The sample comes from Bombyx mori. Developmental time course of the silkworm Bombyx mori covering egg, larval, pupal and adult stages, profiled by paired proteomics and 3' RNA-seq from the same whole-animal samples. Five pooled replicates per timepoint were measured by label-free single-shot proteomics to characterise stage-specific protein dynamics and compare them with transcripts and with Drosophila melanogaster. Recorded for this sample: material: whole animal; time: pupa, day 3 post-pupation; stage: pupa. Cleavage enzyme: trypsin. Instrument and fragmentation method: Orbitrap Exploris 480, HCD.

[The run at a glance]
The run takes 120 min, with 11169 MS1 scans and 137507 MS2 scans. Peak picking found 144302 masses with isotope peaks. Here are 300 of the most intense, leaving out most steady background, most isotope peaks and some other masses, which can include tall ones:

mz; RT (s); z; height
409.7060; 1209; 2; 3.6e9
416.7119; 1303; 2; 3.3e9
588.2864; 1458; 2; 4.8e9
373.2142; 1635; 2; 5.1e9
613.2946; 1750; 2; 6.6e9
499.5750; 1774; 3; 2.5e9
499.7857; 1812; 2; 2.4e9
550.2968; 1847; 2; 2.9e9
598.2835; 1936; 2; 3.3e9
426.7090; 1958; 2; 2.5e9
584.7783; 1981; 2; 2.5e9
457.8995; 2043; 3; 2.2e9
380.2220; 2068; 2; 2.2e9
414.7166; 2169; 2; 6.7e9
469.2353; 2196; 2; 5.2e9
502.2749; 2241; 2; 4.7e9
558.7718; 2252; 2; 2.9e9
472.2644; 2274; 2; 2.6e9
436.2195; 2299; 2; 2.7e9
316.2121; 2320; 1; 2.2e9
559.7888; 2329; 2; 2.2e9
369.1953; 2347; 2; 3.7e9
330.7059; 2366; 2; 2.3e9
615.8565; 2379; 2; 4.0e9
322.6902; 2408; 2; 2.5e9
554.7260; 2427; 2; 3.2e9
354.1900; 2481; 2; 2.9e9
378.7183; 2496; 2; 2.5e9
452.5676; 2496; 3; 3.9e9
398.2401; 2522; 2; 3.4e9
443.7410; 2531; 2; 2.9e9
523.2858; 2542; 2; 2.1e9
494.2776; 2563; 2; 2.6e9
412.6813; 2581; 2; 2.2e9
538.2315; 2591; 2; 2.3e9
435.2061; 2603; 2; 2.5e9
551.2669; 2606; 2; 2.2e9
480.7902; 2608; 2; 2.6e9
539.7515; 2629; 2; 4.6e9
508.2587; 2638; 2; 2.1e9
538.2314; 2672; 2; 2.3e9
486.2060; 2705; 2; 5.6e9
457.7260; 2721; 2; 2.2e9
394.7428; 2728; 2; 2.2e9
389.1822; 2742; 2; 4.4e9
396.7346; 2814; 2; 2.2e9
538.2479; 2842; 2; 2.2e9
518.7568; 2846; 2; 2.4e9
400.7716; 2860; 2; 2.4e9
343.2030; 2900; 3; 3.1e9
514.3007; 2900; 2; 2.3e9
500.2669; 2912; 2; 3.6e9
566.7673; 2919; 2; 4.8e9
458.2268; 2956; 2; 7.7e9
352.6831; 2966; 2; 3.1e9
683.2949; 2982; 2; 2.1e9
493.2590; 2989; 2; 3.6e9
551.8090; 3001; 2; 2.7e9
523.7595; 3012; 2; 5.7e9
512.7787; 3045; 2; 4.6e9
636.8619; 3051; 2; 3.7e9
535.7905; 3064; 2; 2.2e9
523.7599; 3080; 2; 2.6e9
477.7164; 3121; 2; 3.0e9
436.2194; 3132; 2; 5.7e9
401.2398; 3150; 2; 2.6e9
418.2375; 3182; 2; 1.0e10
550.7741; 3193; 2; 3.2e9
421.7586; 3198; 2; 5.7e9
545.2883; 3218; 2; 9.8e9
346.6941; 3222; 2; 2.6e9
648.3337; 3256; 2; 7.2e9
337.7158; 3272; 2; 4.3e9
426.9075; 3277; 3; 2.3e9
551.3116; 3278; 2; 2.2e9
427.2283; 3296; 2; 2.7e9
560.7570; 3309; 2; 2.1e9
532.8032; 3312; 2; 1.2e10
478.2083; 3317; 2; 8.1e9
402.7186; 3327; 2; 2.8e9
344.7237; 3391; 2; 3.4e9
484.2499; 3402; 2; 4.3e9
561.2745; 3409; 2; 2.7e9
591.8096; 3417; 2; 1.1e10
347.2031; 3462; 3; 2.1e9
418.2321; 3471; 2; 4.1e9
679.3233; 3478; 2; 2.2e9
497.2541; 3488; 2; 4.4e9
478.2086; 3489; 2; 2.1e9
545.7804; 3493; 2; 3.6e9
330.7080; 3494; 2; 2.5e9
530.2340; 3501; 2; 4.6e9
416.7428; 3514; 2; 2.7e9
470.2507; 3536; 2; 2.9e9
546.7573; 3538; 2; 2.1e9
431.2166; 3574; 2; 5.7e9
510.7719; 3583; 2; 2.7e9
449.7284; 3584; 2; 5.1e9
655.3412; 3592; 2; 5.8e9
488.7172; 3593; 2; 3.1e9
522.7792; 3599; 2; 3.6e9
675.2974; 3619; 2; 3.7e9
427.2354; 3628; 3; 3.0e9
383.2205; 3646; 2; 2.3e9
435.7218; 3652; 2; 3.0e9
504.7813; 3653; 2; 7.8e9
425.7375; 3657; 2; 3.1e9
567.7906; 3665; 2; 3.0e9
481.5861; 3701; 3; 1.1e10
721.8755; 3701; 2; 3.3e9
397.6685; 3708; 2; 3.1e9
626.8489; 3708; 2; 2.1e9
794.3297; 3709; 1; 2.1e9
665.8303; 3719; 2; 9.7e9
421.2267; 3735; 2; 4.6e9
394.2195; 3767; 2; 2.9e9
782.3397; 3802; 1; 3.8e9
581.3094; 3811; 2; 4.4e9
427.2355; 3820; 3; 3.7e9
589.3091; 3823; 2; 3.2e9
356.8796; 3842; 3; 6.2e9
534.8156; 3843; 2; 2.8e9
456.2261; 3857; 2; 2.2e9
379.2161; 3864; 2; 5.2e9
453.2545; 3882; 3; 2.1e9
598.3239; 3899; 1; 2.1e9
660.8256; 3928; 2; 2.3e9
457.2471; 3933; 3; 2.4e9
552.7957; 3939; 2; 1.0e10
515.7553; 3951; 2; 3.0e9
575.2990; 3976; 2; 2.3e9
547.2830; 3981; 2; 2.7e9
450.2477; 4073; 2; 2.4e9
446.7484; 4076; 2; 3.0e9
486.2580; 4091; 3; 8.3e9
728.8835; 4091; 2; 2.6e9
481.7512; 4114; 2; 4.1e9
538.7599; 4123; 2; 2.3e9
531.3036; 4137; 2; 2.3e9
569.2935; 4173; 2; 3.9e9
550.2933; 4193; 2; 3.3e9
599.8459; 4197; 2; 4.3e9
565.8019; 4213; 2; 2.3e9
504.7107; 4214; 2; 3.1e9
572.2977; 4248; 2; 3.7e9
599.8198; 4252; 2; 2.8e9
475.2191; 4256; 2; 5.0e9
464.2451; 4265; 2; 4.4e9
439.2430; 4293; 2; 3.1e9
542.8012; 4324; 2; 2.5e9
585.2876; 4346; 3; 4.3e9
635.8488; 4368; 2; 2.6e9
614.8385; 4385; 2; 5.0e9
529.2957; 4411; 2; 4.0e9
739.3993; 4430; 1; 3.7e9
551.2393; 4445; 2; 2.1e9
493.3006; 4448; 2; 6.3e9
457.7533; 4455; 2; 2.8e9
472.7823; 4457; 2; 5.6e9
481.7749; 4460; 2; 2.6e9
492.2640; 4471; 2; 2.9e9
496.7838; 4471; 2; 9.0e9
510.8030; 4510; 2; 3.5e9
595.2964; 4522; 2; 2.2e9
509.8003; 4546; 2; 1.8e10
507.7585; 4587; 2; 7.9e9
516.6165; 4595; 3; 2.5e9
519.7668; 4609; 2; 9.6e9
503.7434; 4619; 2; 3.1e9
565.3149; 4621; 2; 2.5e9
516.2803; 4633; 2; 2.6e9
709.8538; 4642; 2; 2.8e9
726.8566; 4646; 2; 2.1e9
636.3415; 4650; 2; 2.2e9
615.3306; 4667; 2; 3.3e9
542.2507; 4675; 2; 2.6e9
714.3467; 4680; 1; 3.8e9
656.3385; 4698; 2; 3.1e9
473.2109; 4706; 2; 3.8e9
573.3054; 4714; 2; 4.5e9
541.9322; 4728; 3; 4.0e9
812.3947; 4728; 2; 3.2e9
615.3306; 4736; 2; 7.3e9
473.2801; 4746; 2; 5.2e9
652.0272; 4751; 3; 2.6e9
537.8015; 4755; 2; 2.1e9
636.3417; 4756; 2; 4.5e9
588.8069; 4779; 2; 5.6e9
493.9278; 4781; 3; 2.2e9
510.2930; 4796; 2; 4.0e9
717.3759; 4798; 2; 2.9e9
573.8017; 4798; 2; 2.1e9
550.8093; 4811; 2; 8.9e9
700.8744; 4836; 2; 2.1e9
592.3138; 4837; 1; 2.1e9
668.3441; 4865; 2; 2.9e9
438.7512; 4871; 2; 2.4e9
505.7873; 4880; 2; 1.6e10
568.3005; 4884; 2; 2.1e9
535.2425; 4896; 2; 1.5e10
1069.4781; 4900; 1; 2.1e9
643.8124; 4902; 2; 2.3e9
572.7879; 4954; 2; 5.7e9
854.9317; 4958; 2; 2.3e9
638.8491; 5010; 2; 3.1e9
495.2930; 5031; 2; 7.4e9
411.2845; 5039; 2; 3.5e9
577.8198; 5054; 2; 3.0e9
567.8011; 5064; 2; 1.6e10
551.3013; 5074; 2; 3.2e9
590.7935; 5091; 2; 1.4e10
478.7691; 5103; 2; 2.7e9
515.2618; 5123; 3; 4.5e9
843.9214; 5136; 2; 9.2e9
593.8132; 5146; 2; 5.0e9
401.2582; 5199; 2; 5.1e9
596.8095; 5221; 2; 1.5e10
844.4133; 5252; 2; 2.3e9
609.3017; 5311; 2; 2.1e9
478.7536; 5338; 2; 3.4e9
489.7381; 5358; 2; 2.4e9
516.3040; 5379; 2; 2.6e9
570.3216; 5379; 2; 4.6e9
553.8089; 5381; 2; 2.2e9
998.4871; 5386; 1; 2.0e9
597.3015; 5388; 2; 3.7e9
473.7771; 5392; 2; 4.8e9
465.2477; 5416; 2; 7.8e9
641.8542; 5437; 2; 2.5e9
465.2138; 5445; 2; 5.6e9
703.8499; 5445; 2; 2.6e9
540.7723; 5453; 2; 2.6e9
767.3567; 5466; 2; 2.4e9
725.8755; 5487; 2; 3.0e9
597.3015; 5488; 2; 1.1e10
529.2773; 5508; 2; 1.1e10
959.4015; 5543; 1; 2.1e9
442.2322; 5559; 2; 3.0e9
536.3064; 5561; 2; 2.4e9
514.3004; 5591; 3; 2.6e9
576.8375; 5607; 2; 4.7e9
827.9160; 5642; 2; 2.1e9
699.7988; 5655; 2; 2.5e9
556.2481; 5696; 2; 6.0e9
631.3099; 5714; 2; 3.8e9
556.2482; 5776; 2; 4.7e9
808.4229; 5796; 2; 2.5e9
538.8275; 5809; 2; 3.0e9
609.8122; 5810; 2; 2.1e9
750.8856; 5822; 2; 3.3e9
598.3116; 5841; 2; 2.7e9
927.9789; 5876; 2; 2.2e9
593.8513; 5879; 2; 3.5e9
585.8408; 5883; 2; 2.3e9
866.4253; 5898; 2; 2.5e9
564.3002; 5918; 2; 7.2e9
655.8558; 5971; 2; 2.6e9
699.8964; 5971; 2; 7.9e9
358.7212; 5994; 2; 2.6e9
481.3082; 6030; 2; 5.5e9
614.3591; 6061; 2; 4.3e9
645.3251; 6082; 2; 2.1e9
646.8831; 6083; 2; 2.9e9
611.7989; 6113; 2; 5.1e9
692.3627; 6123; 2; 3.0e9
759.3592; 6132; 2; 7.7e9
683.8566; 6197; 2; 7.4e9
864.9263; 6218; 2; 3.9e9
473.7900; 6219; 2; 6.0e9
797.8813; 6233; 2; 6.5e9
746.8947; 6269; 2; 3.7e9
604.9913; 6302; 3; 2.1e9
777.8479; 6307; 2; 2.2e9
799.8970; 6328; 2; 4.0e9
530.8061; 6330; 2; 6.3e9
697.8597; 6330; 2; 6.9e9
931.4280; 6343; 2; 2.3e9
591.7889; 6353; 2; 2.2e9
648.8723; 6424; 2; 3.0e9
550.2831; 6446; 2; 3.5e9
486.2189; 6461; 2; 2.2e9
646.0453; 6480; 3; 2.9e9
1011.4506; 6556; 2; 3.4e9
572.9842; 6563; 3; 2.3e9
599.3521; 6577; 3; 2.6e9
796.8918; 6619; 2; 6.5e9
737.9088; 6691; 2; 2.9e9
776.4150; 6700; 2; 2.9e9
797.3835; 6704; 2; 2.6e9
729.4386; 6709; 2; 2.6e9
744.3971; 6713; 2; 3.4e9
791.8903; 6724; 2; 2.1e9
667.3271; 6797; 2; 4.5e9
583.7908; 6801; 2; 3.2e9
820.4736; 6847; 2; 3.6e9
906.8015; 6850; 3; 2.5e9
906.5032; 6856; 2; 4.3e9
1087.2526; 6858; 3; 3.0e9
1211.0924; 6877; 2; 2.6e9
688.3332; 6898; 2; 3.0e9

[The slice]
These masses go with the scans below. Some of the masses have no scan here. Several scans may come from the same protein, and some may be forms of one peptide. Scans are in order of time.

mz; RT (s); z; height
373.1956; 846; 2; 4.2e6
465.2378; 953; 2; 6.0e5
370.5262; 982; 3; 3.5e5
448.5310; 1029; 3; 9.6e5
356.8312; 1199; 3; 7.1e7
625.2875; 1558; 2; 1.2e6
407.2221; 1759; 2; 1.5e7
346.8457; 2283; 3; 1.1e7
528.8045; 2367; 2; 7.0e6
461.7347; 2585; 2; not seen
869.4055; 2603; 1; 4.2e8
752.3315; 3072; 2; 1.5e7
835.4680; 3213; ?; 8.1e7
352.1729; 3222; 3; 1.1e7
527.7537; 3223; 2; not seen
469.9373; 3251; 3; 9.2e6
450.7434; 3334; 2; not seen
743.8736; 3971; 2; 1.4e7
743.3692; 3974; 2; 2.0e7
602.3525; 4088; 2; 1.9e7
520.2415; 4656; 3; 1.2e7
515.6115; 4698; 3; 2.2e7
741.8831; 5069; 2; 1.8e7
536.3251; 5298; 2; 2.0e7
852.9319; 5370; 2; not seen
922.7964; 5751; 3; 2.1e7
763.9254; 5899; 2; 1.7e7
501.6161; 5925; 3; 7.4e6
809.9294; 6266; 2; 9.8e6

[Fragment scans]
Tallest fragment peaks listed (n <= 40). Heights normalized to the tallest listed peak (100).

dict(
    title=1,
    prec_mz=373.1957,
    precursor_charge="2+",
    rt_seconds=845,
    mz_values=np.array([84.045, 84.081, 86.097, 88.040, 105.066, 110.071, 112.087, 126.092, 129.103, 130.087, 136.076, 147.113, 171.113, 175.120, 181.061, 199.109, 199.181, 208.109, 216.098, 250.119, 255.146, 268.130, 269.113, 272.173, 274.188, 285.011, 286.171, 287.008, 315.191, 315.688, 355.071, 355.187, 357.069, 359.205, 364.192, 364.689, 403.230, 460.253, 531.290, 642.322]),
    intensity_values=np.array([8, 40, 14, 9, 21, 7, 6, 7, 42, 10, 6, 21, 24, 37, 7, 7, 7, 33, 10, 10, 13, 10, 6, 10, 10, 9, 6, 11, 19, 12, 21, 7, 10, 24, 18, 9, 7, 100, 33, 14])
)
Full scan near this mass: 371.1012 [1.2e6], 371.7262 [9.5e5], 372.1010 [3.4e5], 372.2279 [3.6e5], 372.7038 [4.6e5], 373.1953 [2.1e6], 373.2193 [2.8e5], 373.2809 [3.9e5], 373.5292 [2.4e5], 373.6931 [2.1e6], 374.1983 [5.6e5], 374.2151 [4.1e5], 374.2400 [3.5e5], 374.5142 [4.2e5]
Putative peptide: SPTTSPR (70%); alternatively none of these (30%)
Explained peaks:
m/z 112.087: immonium R-NH3
m/z 175.120: y1
m/z 255.146: y2-NH3
m/z 268.130: b3-H2O
m/z 272.173: y2
m/z 359.205: y3
m/z 364.192: parent-H2O(2+)
m/z 364.689: parent-NH3(2+)
m/z 460.253: y4

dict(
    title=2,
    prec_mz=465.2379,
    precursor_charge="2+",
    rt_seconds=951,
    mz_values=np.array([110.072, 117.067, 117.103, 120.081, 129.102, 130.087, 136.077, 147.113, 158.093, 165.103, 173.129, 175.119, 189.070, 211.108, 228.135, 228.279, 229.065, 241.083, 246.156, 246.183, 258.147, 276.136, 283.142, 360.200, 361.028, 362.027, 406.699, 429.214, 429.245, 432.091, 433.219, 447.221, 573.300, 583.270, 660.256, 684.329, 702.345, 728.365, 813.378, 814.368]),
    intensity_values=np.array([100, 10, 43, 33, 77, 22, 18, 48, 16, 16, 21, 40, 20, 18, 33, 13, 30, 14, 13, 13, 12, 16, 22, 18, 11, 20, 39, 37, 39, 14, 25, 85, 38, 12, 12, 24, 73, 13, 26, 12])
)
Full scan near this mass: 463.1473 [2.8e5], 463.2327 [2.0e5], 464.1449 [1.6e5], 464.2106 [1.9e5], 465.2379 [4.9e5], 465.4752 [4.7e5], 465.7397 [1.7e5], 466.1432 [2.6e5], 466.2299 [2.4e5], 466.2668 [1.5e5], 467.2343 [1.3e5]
Putative peptide: VQEGSPGQK (90%)
Explained peaks:
m/z 129.102: y1-H2O
m/z 130.087: y1-NH3
m/z 147.113: y1
m/z 211.108: b2-NH3
m/z 228.135: b2
m/z 258.147: y2-NH3
m/z 283.142: int(PGQ)
m/z 406.699: y8-H2O(2+)
m/z 429.245: y4
m/z 573.300: y6
m/z 684.329: y7-H2O
m/z 702.345: y7
m/z 813.378: y8-NH3

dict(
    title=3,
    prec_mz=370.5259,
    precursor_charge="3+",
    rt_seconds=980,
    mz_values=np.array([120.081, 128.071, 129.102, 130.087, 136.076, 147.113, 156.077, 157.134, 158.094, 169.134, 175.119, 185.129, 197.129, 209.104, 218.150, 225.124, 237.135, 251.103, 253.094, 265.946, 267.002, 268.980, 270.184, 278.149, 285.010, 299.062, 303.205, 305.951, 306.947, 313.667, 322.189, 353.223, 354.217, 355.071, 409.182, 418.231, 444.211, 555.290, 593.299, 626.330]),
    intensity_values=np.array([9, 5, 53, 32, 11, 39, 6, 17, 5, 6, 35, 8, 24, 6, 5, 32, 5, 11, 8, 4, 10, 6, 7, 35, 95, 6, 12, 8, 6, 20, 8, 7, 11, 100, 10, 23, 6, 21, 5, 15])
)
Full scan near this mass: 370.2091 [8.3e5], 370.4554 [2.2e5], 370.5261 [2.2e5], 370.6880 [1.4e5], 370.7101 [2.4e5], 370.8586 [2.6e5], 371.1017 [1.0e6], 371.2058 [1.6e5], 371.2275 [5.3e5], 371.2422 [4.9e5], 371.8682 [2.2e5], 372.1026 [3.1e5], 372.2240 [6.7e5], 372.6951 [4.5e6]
Putative peptide: no reliable match

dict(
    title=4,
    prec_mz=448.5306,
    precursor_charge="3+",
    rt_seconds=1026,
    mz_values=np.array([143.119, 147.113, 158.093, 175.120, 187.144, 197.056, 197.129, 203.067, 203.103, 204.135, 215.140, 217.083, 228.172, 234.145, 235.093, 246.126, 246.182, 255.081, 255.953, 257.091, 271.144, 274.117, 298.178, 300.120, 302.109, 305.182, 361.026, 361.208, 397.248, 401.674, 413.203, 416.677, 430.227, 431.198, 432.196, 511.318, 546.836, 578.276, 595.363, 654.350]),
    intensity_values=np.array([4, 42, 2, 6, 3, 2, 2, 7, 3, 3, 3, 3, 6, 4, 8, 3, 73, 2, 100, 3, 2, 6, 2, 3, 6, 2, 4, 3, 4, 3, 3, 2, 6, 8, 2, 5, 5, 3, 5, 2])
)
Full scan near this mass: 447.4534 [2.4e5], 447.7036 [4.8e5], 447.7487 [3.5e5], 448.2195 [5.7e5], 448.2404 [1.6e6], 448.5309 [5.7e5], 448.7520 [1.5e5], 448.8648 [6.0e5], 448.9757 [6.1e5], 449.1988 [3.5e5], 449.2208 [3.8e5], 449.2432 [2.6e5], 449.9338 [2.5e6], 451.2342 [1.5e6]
Putative peptide: no peptide assigned

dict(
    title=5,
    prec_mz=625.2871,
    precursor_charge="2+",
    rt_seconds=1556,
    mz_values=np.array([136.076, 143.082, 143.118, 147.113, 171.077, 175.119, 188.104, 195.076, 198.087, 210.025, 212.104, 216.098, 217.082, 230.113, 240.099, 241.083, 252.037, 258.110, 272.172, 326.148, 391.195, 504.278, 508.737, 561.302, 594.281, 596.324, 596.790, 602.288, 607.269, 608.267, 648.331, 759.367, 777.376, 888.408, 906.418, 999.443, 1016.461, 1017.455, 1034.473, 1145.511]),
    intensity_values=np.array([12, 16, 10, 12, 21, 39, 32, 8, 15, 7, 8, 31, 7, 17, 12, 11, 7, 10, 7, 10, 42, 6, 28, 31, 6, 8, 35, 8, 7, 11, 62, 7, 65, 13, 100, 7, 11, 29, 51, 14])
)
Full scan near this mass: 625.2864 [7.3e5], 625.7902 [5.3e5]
Putative peptide: NTQEESGISER (99%)
Explained peaks:
m/z 175.119: y1
m/z 188.104: a2
m/z 198.087: b2-H2O
m/z 212.104: int(TQ-H2O)
m/z 216.098: b2
m/z 217.082: int(ES)
m/z 230.113: int(TQ)
m/z 240.099: int(QE-H2O)
m/z 258.110: int(QE)
m/z 326.148: b3-H2O
m/z 391.195: y3
m/z 504.278: y4
m/z 508.737: y9-H2O(2+)
m/z 561.302: y5
m/z 648.331: y6
m/z 759.367: y7-H2O
m/z 777.376: y7
m/z 888.408: y8-H2O
m/z 906.418: y8
m/z 1016.461: y9-H2O
m/z 1017.455: y9-NH3
m/z 1034.473: y9

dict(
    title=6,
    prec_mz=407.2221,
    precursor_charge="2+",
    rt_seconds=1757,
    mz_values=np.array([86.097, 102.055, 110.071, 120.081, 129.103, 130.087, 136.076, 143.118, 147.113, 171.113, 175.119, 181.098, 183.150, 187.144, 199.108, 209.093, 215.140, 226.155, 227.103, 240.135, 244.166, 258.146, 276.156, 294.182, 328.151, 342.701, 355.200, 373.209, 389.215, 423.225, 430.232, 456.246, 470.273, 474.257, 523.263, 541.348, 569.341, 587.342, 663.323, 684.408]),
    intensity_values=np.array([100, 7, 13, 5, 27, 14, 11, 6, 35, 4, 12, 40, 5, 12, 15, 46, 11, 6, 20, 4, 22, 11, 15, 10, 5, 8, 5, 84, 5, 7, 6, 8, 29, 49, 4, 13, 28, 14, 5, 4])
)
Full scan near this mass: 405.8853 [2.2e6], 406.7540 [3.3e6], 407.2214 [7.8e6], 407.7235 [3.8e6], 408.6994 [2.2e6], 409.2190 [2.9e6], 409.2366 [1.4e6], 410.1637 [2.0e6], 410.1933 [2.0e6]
Putative peptide: EPITPEK (90%)
Explained peaks:
m/z 86.097: immonium L/I
m/z 102.055: a1
m/z 129.103: y1-H2O
m/z 130.087: y1-NH3
m/z 147.113: y1
m/z 187.144: int(IT-CO)
m/z 199.108: a2
m/z 209.093: b2-H2O
m/z 215.140: int(IT)
m/z 227.103: b2
m/z 258.146: y2-H2O
m/z 276.156: y2
m/z 328.151: int(TPE)
m/z 342.701: y6(2+)
m/z 355.200: y3-H2O
m/z 373.209: y3
m/z 423.225: b4-H2O
m/z 456.246: y4-H2O
m/z 474.257: y4
m/z 587.342: y5

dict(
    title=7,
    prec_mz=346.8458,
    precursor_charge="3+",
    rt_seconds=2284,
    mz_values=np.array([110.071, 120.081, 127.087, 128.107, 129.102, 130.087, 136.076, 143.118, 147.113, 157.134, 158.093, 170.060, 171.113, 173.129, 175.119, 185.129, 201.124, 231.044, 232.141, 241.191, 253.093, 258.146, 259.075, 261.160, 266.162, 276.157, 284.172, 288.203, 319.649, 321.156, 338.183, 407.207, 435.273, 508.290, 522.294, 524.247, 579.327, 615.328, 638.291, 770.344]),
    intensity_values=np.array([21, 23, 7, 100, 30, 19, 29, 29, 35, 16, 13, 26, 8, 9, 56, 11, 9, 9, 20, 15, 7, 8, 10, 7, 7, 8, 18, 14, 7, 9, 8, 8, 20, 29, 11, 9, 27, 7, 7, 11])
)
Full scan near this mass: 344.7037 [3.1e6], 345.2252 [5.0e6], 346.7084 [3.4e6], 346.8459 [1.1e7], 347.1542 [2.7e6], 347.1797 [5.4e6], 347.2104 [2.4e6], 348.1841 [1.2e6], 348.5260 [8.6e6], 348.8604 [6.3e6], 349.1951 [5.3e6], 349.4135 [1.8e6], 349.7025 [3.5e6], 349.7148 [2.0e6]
Putative peptide: unassigned

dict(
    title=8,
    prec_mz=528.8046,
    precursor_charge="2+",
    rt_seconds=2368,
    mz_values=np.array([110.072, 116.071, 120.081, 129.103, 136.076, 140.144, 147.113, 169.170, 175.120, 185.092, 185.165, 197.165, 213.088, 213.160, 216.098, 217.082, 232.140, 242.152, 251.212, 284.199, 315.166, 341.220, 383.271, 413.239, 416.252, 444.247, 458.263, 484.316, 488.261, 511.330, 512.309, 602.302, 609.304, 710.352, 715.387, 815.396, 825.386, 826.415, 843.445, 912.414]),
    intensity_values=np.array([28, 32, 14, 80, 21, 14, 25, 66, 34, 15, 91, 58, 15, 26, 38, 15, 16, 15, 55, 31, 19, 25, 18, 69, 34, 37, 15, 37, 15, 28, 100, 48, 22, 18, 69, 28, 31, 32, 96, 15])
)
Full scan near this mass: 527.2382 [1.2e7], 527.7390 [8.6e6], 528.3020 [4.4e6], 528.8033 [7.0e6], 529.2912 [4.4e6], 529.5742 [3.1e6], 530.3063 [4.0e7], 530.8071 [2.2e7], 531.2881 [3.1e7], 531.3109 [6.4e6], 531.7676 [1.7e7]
Putative peptide: VIQLNQQGR selected as M+1 (99%)
Explained peaks:
m/z 175.120: y1
m/z 185.165: a2
m/z 213.160: b2
m/z 232.140: y2
m/z 341.220: b3
m/z 488.261: y4
m/z 602.302: y5
m/z 715.387: y6
m/z 826.415: y7-NH3
m/z 843.445: y7

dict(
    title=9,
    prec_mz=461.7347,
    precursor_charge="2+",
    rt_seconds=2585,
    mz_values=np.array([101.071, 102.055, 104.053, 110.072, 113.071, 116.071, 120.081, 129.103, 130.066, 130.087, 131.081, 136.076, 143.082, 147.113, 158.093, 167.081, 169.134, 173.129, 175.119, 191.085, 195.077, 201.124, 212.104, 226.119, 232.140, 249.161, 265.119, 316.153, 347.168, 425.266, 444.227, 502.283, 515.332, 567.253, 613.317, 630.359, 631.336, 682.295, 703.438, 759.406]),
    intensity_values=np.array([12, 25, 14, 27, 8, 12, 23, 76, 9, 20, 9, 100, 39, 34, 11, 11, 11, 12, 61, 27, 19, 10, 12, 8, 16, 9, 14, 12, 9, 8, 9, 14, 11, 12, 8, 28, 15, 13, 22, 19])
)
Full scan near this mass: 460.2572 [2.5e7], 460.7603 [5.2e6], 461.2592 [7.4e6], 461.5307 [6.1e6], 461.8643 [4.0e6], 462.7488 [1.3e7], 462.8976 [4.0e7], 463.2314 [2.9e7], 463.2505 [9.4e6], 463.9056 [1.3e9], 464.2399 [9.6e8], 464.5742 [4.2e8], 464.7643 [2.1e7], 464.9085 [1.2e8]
Putative peptide: YEDLQVR (55%); alternatively YEDQVIR (25%); alternatively none of these (20%)
Explained peaks, taking the likeliest candidate:
m/z 101.071: immonium Q
m/z 102.055: immonium E
m/z 136.076: immonium Y
m/z 158.093: y1-NH3
m/z 175.119: y1
m/z 265.119: a2
m/z 515.332: y4
m/z 630.359: y5
m/z 759.406: y6

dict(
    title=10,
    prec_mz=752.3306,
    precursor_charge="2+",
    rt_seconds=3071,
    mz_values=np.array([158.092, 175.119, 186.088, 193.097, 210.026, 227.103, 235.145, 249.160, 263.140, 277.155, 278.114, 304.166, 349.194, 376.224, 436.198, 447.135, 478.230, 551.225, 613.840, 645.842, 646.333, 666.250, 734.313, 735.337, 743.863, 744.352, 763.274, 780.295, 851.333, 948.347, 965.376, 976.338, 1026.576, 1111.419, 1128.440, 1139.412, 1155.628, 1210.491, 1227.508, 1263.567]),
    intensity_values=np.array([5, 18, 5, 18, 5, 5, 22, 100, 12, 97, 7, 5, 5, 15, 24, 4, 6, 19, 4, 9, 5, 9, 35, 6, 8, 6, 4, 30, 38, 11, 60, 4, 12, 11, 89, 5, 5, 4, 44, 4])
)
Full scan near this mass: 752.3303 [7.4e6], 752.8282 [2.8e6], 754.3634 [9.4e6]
Putative peptide: LYVYNANDDTC[Carbamidomethyl]R (99%)
Explained peaks:
m/z 158.092: y1-NH3
m/z 175.119: y1
m/z 186.088: int(NA)
m/z 235.145: int(YV-CO)
m/z 249.160: a2
m/z 263.140: int(YV)
m/z 277.155: b2
m/z 278.114: int(YN)
m/z 376.224: b3
m/z 436.198: y3
m/z 551.225: y4
m/z 666.250: y5
m/z 763.274: y6-NH3
m/z 780.295: y6
m/z 851.333: y7
m/z 948.347: y8-NH3
m/z 965.376: y8
m/z 1111.419: y9-NH3
m/z 1128.440: y9
m/z 1210.491: y10-NH3
m/z 1227.508: y10

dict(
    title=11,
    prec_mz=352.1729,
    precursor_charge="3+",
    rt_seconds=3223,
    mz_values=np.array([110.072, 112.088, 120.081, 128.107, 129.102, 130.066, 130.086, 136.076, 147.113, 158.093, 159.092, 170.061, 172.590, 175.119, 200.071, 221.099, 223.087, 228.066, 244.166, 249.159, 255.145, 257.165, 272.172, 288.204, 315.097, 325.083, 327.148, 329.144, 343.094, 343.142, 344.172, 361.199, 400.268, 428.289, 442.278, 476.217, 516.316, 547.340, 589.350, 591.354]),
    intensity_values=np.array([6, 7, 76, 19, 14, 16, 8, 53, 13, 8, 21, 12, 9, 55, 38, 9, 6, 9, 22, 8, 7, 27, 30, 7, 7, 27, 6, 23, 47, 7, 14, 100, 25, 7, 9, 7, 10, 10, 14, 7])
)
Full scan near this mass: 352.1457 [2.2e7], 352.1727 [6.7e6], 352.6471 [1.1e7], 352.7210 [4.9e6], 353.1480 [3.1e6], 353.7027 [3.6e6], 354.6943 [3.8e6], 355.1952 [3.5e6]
Putative peptide: YFTDHMLK (55%); alternatively none of these (45%)
Explained peaks:
m/z 110.072: immonium H
m/z 120.081: immonium F
m/z 129.102: y1-H2O
m/z 130.086: y1-NH3
m/z 136.076: immonium Y
m/z 147.113: y1

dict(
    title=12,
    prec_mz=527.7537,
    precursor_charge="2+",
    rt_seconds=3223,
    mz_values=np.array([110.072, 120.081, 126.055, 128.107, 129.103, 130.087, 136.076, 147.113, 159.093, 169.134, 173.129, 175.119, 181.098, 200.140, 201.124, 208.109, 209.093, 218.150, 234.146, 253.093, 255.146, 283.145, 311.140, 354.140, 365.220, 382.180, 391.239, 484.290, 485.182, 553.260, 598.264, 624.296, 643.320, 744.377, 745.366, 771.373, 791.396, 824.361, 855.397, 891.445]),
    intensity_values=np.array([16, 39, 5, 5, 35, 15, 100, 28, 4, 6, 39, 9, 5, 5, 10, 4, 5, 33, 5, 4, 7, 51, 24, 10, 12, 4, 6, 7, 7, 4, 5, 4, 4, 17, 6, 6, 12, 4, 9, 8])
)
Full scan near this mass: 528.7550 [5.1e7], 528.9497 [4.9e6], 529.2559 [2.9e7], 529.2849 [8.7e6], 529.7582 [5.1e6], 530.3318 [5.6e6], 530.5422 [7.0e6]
Putative peptide: YFTDHMLK (99%)
Explained peaks:
m/z 110.072: immonium H
m/z 120.081: immonium F
m/z 129.103: y1-H2O
m/z 130.087: y1-NH3
m/z 136.076: immonium Y
m/z 147.113: y1
m/z 253.093: int(DH)
m/z 283.145: a2
m/z 311.140: b2
m/z 354.140: int(TDH)
m/z 391.239: y3
m/z 485.182: int(TDHM)
m/z 643.320: y5
m/z 744.377: y6
m/z 891.445: y7

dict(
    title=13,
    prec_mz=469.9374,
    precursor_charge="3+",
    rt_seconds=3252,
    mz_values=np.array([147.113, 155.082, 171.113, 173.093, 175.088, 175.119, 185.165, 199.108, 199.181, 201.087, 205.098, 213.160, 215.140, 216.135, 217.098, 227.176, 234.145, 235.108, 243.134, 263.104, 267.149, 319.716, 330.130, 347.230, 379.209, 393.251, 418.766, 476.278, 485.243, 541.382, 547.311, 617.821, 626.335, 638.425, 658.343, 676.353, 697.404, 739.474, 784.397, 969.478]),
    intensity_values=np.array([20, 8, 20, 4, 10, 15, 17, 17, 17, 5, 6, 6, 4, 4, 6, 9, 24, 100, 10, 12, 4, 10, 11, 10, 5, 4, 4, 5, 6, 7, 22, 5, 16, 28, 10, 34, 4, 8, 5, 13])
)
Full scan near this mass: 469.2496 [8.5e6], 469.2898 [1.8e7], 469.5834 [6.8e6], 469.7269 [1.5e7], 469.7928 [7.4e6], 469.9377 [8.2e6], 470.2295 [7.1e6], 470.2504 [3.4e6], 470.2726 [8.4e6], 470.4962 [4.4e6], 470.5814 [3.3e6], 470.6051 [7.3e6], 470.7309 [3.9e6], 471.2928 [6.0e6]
Putative peptide: ILVIGQDQHVGTK (90%)
Explained peaks:
m/z 147.113: y1
m/z 199.181: a2
m/z 227.176: b2
m/z 485.243: y9(2+)
m/z 784.397: y7
m/z 969.478: y9

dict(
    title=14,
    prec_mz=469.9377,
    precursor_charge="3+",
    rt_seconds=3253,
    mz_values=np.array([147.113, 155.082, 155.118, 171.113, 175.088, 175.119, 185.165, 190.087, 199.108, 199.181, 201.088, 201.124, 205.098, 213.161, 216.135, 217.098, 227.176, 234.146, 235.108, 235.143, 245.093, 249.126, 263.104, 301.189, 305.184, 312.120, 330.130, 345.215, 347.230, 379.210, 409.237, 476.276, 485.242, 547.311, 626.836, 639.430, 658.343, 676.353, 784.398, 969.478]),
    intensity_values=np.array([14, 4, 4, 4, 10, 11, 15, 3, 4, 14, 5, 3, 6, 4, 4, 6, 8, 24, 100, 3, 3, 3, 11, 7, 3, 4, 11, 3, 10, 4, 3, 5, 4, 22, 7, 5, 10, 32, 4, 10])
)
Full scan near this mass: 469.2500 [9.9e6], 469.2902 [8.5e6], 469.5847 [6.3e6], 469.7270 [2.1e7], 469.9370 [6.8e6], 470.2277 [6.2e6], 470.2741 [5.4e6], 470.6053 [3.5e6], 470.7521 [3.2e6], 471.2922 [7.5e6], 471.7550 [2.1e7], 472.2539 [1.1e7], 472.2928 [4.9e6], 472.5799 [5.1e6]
Same precursor as scan 13 and at about the same time. Recurring here: scan 13's b2, y1, y7, y9 and y9(2+).
Putative peptide: ILVIGQDQHVGTK (90%)
Explained peaks:
m/z 147.113: y1
m/z 199.181: a2
m/z 227.176: b2
m/z 305.184: y3
m/z 485.242: y9(2+)
m/z 784.398: y7
m/z 969.478: y9

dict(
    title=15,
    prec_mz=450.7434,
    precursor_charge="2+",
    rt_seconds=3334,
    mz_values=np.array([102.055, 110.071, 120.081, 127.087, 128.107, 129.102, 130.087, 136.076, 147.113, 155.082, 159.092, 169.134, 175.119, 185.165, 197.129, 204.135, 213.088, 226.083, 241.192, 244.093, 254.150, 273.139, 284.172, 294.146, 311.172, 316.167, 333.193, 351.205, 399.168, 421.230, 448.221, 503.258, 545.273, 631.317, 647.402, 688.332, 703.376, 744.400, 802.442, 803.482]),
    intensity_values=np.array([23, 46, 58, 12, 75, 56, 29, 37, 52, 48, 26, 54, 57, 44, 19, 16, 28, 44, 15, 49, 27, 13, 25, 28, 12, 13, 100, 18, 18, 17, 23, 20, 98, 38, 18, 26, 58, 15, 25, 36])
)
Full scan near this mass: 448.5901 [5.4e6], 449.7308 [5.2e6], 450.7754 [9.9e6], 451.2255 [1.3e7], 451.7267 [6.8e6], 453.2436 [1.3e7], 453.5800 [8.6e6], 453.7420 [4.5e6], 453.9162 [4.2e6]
Putative peptide: VISSYFGK (90%)
Explained peaks:
m/z 120.081: immonium F
m/z 129.102: y1-H2O
m/z 130.087: y1-NH3
m/z 136.076: immonium Y
m/z 147.113: y1
m/z 185.165: a2
m/z 204.135: y2
m/z 333.193: y3-H2O
m/z 351.205: y3
m/z 688.332: y6

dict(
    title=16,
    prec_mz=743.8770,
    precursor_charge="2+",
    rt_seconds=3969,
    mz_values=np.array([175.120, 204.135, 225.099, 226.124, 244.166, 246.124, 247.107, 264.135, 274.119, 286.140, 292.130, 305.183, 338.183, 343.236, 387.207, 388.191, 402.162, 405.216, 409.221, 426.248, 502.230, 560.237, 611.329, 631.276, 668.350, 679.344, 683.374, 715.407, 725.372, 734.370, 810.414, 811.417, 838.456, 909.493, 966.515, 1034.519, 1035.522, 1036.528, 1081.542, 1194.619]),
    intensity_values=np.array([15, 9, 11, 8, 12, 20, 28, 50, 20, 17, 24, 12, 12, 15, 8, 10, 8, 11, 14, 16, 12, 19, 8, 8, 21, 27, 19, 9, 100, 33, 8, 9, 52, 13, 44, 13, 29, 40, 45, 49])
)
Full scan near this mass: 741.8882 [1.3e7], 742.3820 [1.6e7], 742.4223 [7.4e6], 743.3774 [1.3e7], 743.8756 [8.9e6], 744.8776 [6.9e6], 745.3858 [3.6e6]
Putative peptide: QYLDGALGGGGAPGPR selected as M+1 (99%)
Explained peaks:
m/z 175.120: y1
m/z 264.135: a2
m/z 274.119: b2-H2O
m/z 286.140: int(LDG)
m/z 292.130: b2
m/z 387.207: b3-H2O
m/z 388.191: b3-NH3
m/z 405.216: b3
m/z 409.221: y4-NH3
m/z 426.248: y4
m/z 502.230: b4-H2O
m/z 560.237: b5-NH3
m/z 611.329: y7
m/z 631.276: b6-NH3
m/z 668.350: y8
m/z 679.344: y15(2+)
m/z 725.372: y9
m/z 734.370: parent-H2O(2+)
m/z 838.456: y10
m/z 909.493: y11
m/z 966.515: y12
m/z 1081.542: y13
m/z 1194.619: y14

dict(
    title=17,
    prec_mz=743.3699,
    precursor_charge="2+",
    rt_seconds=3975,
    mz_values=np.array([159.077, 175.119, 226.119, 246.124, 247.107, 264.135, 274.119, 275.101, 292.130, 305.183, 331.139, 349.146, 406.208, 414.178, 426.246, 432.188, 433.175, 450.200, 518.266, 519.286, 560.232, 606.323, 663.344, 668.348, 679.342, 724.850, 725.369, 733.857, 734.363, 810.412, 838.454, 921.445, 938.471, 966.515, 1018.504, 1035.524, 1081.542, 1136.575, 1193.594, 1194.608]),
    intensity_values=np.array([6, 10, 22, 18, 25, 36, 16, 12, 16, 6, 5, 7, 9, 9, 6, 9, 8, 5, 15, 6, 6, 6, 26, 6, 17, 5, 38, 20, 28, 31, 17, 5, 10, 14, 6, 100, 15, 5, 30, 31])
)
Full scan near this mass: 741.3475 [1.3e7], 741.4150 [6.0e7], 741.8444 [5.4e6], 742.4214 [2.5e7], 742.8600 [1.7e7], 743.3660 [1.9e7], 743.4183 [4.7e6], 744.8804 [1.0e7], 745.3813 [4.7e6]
Putative peptide: QYLDGALGGGGAPGPR (90%)
Explained peaks:
m/z 175.119: y1
m/z 226.119: int(GAP)
m/z 264.135: a2
m/z 274.119: b2-H2O
m/z 275.101: b2-NH3
m/z 292.130: b2
m/z 426.246: y4
m/z 560.232: b5-NH3
m/z 668.348: y8
m/z 679.342: y15(2+)
m/z 725.369: y9
m/z 734.363: parent-H2O(2+)
m/z 838.454: y10
m/z 966.515: y12
m/z 1081.542: y13
Looks chimeric with: QYGTPQFGSLGSSR (2+), giving y4 406.208, b4 450.200, y5 519.286, y6 606.323, y7 663.344, y8 810.412, y9 938.471, y10 1035.524, y11 1136.575, y12 1193.594

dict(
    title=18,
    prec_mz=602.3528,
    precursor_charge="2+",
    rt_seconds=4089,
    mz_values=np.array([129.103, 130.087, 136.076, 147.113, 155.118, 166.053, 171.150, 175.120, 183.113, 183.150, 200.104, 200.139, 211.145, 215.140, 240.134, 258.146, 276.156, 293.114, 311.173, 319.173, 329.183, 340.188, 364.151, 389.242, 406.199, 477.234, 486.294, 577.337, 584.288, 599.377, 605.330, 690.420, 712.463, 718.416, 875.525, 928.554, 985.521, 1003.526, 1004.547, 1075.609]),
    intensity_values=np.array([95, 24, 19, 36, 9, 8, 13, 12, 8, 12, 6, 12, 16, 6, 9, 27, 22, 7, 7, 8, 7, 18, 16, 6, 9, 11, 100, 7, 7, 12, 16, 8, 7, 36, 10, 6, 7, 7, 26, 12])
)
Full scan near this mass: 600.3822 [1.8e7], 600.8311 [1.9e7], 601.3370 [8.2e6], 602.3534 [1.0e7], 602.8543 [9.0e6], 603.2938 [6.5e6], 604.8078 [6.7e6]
Putative peptide: KAEYLIPLEK (99%)
Explained peaks:
m/z 129.103: y1-H2O
m/z 130.087: y1-NH3
m/z 136.076: immonium Y
m/z 147.113: y1
m/z 183.113: b2-NH3
m/z 183.150: int(IP-CO)
m/z 200.139: b2
m/z 211.145: int(IP)
m/z 258.146: y2-H2O
m/z 276.156: y2
m/z 293.114: int(EY)
m/z 311.173: b3-H2O
m/z 329.183: b3
m/z 340.188: int(PLE)
m/z 364.151: int(AEY)
m/z 389.242: y3
m/z 406.199: int(EYL)
m/z 477.234: int(AEYL)
m/z 486.294: y4
m/z 577.337: a5
m/z 599.377: y5
m/z 605.330: b5
m/z 690.420: a6
m/z 712.463: y6
m/z 718.416: b6
m/z 875.525: y7
m/z 928.554: b8
m/z 1075.609: y9

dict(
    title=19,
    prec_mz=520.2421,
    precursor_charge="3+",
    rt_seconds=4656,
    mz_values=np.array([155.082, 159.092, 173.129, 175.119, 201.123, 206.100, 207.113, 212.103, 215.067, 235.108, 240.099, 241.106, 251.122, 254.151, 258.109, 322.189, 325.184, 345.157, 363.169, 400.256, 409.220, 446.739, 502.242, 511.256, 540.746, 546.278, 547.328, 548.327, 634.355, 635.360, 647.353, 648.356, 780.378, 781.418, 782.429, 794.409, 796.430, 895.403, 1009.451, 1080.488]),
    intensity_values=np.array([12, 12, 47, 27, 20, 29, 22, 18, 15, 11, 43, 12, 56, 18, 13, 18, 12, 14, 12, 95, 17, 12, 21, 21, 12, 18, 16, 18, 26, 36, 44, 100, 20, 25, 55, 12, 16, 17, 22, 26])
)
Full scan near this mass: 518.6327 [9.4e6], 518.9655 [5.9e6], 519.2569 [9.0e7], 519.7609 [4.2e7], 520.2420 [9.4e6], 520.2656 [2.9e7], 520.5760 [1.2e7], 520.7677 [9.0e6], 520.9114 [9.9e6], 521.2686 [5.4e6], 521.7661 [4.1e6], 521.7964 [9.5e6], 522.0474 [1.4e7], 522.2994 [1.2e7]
Putative peptide: not identified

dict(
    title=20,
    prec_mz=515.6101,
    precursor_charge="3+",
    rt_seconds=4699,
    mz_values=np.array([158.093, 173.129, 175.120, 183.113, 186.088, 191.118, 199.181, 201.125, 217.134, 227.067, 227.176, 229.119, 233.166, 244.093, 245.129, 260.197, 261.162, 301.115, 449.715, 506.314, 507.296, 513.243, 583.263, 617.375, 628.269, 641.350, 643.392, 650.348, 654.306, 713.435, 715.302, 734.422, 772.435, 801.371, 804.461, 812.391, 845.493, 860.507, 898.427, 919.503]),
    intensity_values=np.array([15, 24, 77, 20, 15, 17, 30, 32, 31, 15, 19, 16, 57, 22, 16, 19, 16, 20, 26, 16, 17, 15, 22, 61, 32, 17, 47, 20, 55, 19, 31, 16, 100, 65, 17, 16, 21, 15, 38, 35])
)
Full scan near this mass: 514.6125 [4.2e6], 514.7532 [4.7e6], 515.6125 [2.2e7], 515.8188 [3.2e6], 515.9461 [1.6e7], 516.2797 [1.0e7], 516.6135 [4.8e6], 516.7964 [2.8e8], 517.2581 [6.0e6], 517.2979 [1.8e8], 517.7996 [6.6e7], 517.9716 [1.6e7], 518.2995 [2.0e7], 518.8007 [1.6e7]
Putative peptide: LDQDNDTLKELLK (60%); alternatively none of these (40%)
Explained peaks:
m/z 201.125: a2
m/z 229.119: b2
m/z 260.197: y2
m/z 513.243: b9-H2O(2+)
m/z 650.348: y11-NH3(2+)

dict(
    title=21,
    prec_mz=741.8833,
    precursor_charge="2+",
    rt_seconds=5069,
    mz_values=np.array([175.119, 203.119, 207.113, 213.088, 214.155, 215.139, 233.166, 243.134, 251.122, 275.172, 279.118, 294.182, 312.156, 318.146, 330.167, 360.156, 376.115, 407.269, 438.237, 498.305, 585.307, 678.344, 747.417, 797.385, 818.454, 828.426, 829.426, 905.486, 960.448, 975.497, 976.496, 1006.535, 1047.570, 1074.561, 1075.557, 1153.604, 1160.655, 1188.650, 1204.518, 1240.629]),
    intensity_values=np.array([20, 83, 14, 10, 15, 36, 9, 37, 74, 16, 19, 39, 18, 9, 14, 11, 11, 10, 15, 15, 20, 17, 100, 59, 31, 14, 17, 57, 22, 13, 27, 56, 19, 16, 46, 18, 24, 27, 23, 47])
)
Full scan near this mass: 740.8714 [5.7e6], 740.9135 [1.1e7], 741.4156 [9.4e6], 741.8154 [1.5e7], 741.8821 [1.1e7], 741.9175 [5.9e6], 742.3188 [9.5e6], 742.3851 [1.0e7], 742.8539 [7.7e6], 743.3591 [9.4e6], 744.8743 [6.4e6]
Putative peptide: LESFTSAPFTVQR (99%)
Explained peaks:
m/z 175.119: y1
m/z 215.139: a2
m/z 243.134: b2
m/z 312.156: b3-H2O
m/z 330.167: b3
m/z 747.417: y6
m/z 818.454: y7
m/z 905.486: y8
m/z 1006.535: y9
m/z 1153.604: y10
m/z 1240.629: y11
Looks chimeric with: FMEDYPDFYGAK (2+), giving y3 275.172, b2 279.118, y4 438.237, y5 585.307, y7 797.385, y8 960.448, y10 1204.518

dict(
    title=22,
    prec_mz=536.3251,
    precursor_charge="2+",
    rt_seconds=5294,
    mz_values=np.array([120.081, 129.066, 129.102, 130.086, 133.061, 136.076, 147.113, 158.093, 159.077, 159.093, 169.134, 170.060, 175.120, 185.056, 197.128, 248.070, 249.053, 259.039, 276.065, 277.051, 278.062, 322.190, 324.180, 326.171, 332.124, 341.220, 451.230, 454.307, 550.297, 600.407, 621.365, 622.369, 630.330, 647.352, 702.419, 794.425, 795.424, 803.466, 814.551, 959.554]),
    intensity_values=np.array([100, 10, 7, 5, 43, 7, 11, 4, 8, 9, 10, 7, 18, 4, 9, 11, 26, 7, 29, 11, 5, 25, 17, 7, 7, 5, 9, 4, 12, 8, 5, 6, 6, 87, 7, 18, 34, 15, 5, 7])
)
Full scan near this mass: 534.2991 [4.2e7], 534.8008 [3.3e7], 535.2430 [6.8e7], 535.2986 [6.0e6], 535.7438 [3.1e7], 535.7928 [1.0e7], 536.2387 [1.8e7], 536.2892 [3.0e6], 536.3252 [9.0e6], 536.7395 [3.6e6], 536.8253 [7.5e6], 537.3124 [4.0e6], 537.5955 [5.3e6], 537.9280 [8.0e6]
Putative peptide: GAETIVQLIK (70%); alternatively KDDINLLLK (20%)
Explained peaks, taking the likeliest candidate:
m/z 129.066: b2
m/z 129.102: y1-H2O
m/z 130.086: y1-NH3
m/z 147.113: y1
m/z 600.407: y5
m/z 794.425: b8-H2O
m/z 795.424: b8-NH3
m/z 814.551: y7

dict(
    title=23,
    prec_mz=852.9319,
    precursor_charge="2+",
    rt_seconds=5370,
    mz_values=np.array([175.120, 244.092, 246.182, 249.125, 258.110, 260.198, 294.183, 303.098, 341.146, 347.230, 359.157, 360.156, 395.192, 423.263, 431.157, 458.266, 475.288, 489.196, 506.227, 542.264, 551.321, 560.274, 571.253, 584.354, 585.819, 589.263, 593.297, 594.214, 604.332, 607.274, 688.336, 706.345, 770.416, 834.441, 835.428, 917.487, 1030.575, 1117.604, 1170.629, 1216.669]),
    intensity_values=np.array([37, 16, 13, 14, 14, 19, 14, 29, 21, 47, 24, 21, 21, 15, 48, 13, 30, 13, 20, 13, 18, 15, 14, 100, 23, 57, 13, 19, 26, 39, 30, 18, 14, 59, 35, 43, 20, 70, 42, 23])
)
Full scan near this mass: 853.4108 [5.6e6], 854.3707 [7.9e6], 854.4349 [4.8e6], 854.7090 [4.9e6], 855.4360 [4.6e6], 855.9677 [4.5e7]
Putative peptide: ASSDGAVSIFADPNVVR (90%)
Explained peaks:
m/z 175.120: y1
m/z 244.092: int(DGA)
m/z 489.196: b6
m/z 584.354: y5
m/z 770.416: y7
m/z 917.487: y8
m/z 1030.575: y9
m/z 1117.604: y10
m/z 1216.669: y11

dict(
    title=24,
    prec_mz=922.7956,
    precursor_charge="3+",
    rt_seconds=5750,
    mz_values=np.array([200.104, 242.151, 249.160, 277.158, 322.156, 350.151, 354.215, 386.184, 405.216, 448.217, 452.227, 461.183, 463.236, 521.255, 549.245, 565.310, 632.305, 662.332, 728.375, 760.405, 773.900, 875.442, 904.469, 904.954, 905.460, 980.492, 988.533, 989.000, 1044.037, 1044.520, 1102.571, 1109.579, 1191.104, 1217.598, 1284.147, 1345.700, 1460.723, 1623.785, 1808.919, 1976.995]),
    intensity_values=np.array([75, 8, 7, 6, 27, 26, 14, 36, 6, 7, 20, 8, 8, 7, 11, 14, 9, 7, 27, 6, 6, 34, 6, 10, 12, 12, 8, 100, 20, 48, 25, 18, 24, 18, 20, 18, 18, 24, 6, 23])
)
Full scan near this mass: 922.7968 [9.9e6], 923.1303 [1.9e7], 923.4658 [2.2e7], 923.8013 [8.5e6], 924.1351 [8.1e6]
Putative peptide: not identified

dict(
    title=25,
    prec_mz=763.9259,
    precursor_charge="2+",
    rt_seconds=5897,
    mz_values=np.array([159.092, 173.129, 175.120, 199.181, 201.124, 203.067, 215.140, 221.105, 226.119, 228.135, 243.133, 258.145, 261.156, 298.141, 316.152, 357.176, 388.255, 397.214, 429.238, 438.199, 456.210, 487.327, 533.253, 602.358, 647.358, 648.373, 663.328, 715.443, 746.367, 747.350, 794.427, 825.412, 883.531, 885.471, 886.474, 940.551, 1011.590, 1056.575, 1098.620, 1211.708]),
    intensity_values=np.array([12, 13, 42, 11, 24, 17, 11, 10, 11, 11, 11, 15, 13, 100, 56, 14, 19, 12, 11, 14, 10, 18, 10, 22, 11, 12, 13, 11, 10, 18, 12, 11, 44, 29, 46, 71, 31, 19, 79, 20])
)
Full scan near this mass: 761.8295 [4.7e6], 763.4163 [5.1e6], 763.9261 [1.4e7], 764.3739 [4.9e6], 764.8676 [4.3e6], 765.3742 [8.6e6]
Putative peptide: DSIISAGPAIDVLQK (99%)
Explained peaks:
m/z 173.129: int(SI-CO)
m/z 201.124: int(SI)
m/z 203.067: b2
m/z 226.119: int(AGP)
m/z 258.145: y2-NH3
m/z 298.141: b3-H2O
m/z 316.152: b3
m/z 388.255: y3
m/z 397.214: int(PAID)
m/z 429.238: b4
m/z 487.327: y4
m/z 602.358: y5
m/z 715.443: y6
m/z 883.531: y8
m/z 940.551: y9
m/z 1011.590: y10
m/z 1098.620: y11
m/z 1211.708: y12

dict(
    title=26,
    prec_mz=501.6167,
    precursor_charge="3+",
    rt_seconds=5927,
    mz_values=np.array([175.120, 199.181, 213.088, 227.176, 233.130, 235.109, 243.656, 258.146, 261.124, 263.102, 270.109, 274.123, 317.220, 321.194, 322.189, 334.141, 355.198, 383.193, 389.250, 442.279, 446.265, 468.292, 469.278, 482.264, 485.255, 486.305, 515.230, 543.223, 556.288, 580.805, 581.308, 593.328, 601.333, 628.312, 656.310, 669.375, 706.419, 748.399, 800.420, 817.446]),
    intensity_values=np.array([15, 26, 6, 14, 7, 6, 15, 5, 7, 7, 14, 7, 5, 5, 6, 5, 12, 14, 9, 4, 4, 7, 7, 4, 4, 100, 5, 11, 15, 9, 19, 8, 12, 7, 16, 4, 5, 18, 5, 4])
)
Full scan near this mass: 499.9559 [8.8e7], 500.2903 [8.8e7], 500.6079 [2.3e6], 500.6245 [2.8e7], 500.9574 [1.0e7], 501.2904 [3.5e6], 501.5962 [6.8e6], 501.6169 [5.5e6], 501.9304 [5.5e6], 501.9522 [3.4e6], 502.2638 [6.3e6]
Putative peptide: ALHYAIQLFEGLK (90%)
Explained peaks:
m/z 317.220: y3
m/z 322.189: b3
m/z 446.265: y4
m/z 485.255: b4
m/z 556.288: b5
m/z 593.328: y5
m/z 669.375: b6
m/z 706.419: y6
m/z 817.446: y7-NH3

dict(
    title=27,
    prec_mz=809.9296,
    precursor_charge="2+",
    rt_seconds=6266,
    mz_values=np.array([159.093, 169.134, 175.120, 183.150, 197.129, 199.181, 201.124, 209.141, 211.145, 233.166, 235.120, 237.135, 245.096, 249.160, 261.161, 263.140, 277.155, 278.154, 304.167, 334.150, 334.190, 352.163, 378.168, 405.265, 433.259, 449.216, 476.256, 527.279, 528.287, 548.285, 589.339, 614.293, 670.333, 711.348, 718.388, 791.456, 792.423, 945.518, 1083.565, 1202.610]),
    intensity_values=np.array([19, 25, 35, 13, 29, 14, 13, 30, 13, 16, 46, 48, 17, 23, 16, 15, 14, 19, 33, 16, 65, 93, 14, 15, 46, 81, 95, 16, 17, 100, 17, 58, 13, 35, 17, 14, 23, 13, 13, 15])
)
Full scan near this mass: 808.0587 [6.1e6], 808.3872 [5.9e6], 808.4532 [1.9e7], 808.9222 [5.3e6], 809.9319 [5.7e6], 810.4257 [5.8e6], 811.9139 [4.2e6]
Putative peptide: VGFLEQNIEIPTMK (99%)
Explained peaks:
m/z 278.154: y2
m/z 304.167: b3
m/z 476.256: y4
m/z 528.287: b5-H2O
m/z 589.339: y5
m/z 718.388: y6
m/z 945.518: y8
m/z 1202.610: y10

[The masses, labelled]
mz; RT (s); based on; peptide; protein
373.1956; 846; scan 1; SPTTSPR (uncertain); Uncharacterized protein (A0A8R2R1A6), if the peptide is right
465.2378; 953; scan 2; VQEGSPGQK; PDZ GRASP-type domain-containing protein (A0A8R2ALG2)
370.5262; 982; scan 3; no label; -
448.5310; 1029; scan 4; no label; -
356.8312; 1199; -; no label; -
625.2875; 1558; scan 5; NTQEESGISER; Uncharacterized protein (A0A8R2HTA1)
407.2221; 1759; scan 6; EPITPEK; -
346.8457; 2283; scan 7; no label; -
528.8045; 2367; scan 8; VIQLNQQGR selected as M+1; Branched-chain-amino-acid aminotransferase (A0A8R1WL38)
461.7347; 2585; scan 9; YEDLQVR (uncertain); Branched-chain-amino-acid aminotransferase (A0A8R1WL38), if the peptide is right
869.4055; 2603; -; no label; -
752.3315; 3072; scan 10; LYVYNANDDTC[Carbamidomethyl]R; PDZ GRASP-type domain-containing protein (A0A8R2ALG2)
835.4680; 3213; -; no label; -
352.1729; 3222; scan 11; YFTDHMLK (uncertain); Branched-chain-amino-acid aminotransferase (A0A8R1WL38), if the peptide is right
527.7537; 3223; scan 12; YFTDHMLK; Branched-chain-amino-acid aminotransferase (A0A8R1WL38)
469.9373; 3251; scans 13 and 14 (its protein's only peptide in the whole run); ILVIGQDQHVGTK; N-acetyl-glucosamine-6-phosphate isomerase (Q2F5I1) (rests on one peptide)
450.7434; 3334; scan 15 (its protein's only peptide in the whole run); VISSYFGK; Uncharacterized protein (A0A8R1WHM3) (rests on one peptide)
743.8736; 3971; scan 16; QYLDGALGGGGAPGPR selected as M+1; Ectonucleoside triphosphate diphosphohydrolase 5 (A0A8R2GDE0)
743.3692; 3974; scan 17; QYLDGALGGGGAPGPR; Ectonucleoside triphosphate diphosphohydrolase 5 (A0A8R2GDE0)
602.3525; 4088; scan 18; KAEYLIPLEK; Ectonucleoside triphosphate diphosphohydrolase 5 (A0A8R2GDE0)
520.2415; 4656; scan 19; no label; -
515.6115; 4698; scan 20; LDQDNDTLKELLK (uncertain); PDZ GRASP-type domain-containing protein (A0A8R2ALG2), if the peptide is right
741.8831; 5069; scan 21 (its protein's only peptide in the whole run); LESFTSAPFTVQR; Serine/threonine-protein phosphatase 4 regulatory subunit 2 (A0A8R1WI03) (rests on one peptide)
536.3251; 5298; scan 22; GAETIVQLIK (uncertain); Ectonucleoside triphosphate diphosphohydrolase 5 (A0A8R2GDE0), if the peptide is right
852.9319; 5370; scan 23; ASSDGAVSIFADPNVVR; Branched-chain-amino-acid aminotransferase (A0A8R1WL38)
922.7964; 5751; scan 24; no label; -
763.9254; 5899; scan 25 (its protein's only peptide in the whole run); DSIISAGPAIDVLQK; CecD2 (rests on one peptide)
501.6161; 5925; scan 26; ALHYAIQLFEGLK; Branched-chain-amino-acid aminotransferase (A0A8R1WL38)
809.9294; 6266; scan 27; VGFLEQNIEIPTMK; Branched-chain-amino-acid aminotransferase (A0A8R1WL38)

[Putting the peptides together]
- Scans 2 and 10: 2 peptides of PDZ GRASP-type domain-containing protein (101740181, A0A8R2ALG2). These scans cover residues 22-30 and 163-174 of its 454 residues. Scan 20 may belong here too.
- Scans 8, 12, 23, 26 and 27: 5 peptides of Branched-chain-amino-acid aminotransferase (101736408, A0A8R1WL38). These scans cover residues 91-98, 127-139, 236-252, 356-364 and 383-396 of its 426 residues. Scans 9 and 11 may belong here too.
- Scans 16, 17 and 18: 2 peptides of Ectonucleoside triphosphate diphosphohydrolase 5 (A0A8R2GDE0). These scans cover residues 141-150 and 340-355 of its 457 residues. Scan 22 may belong here too.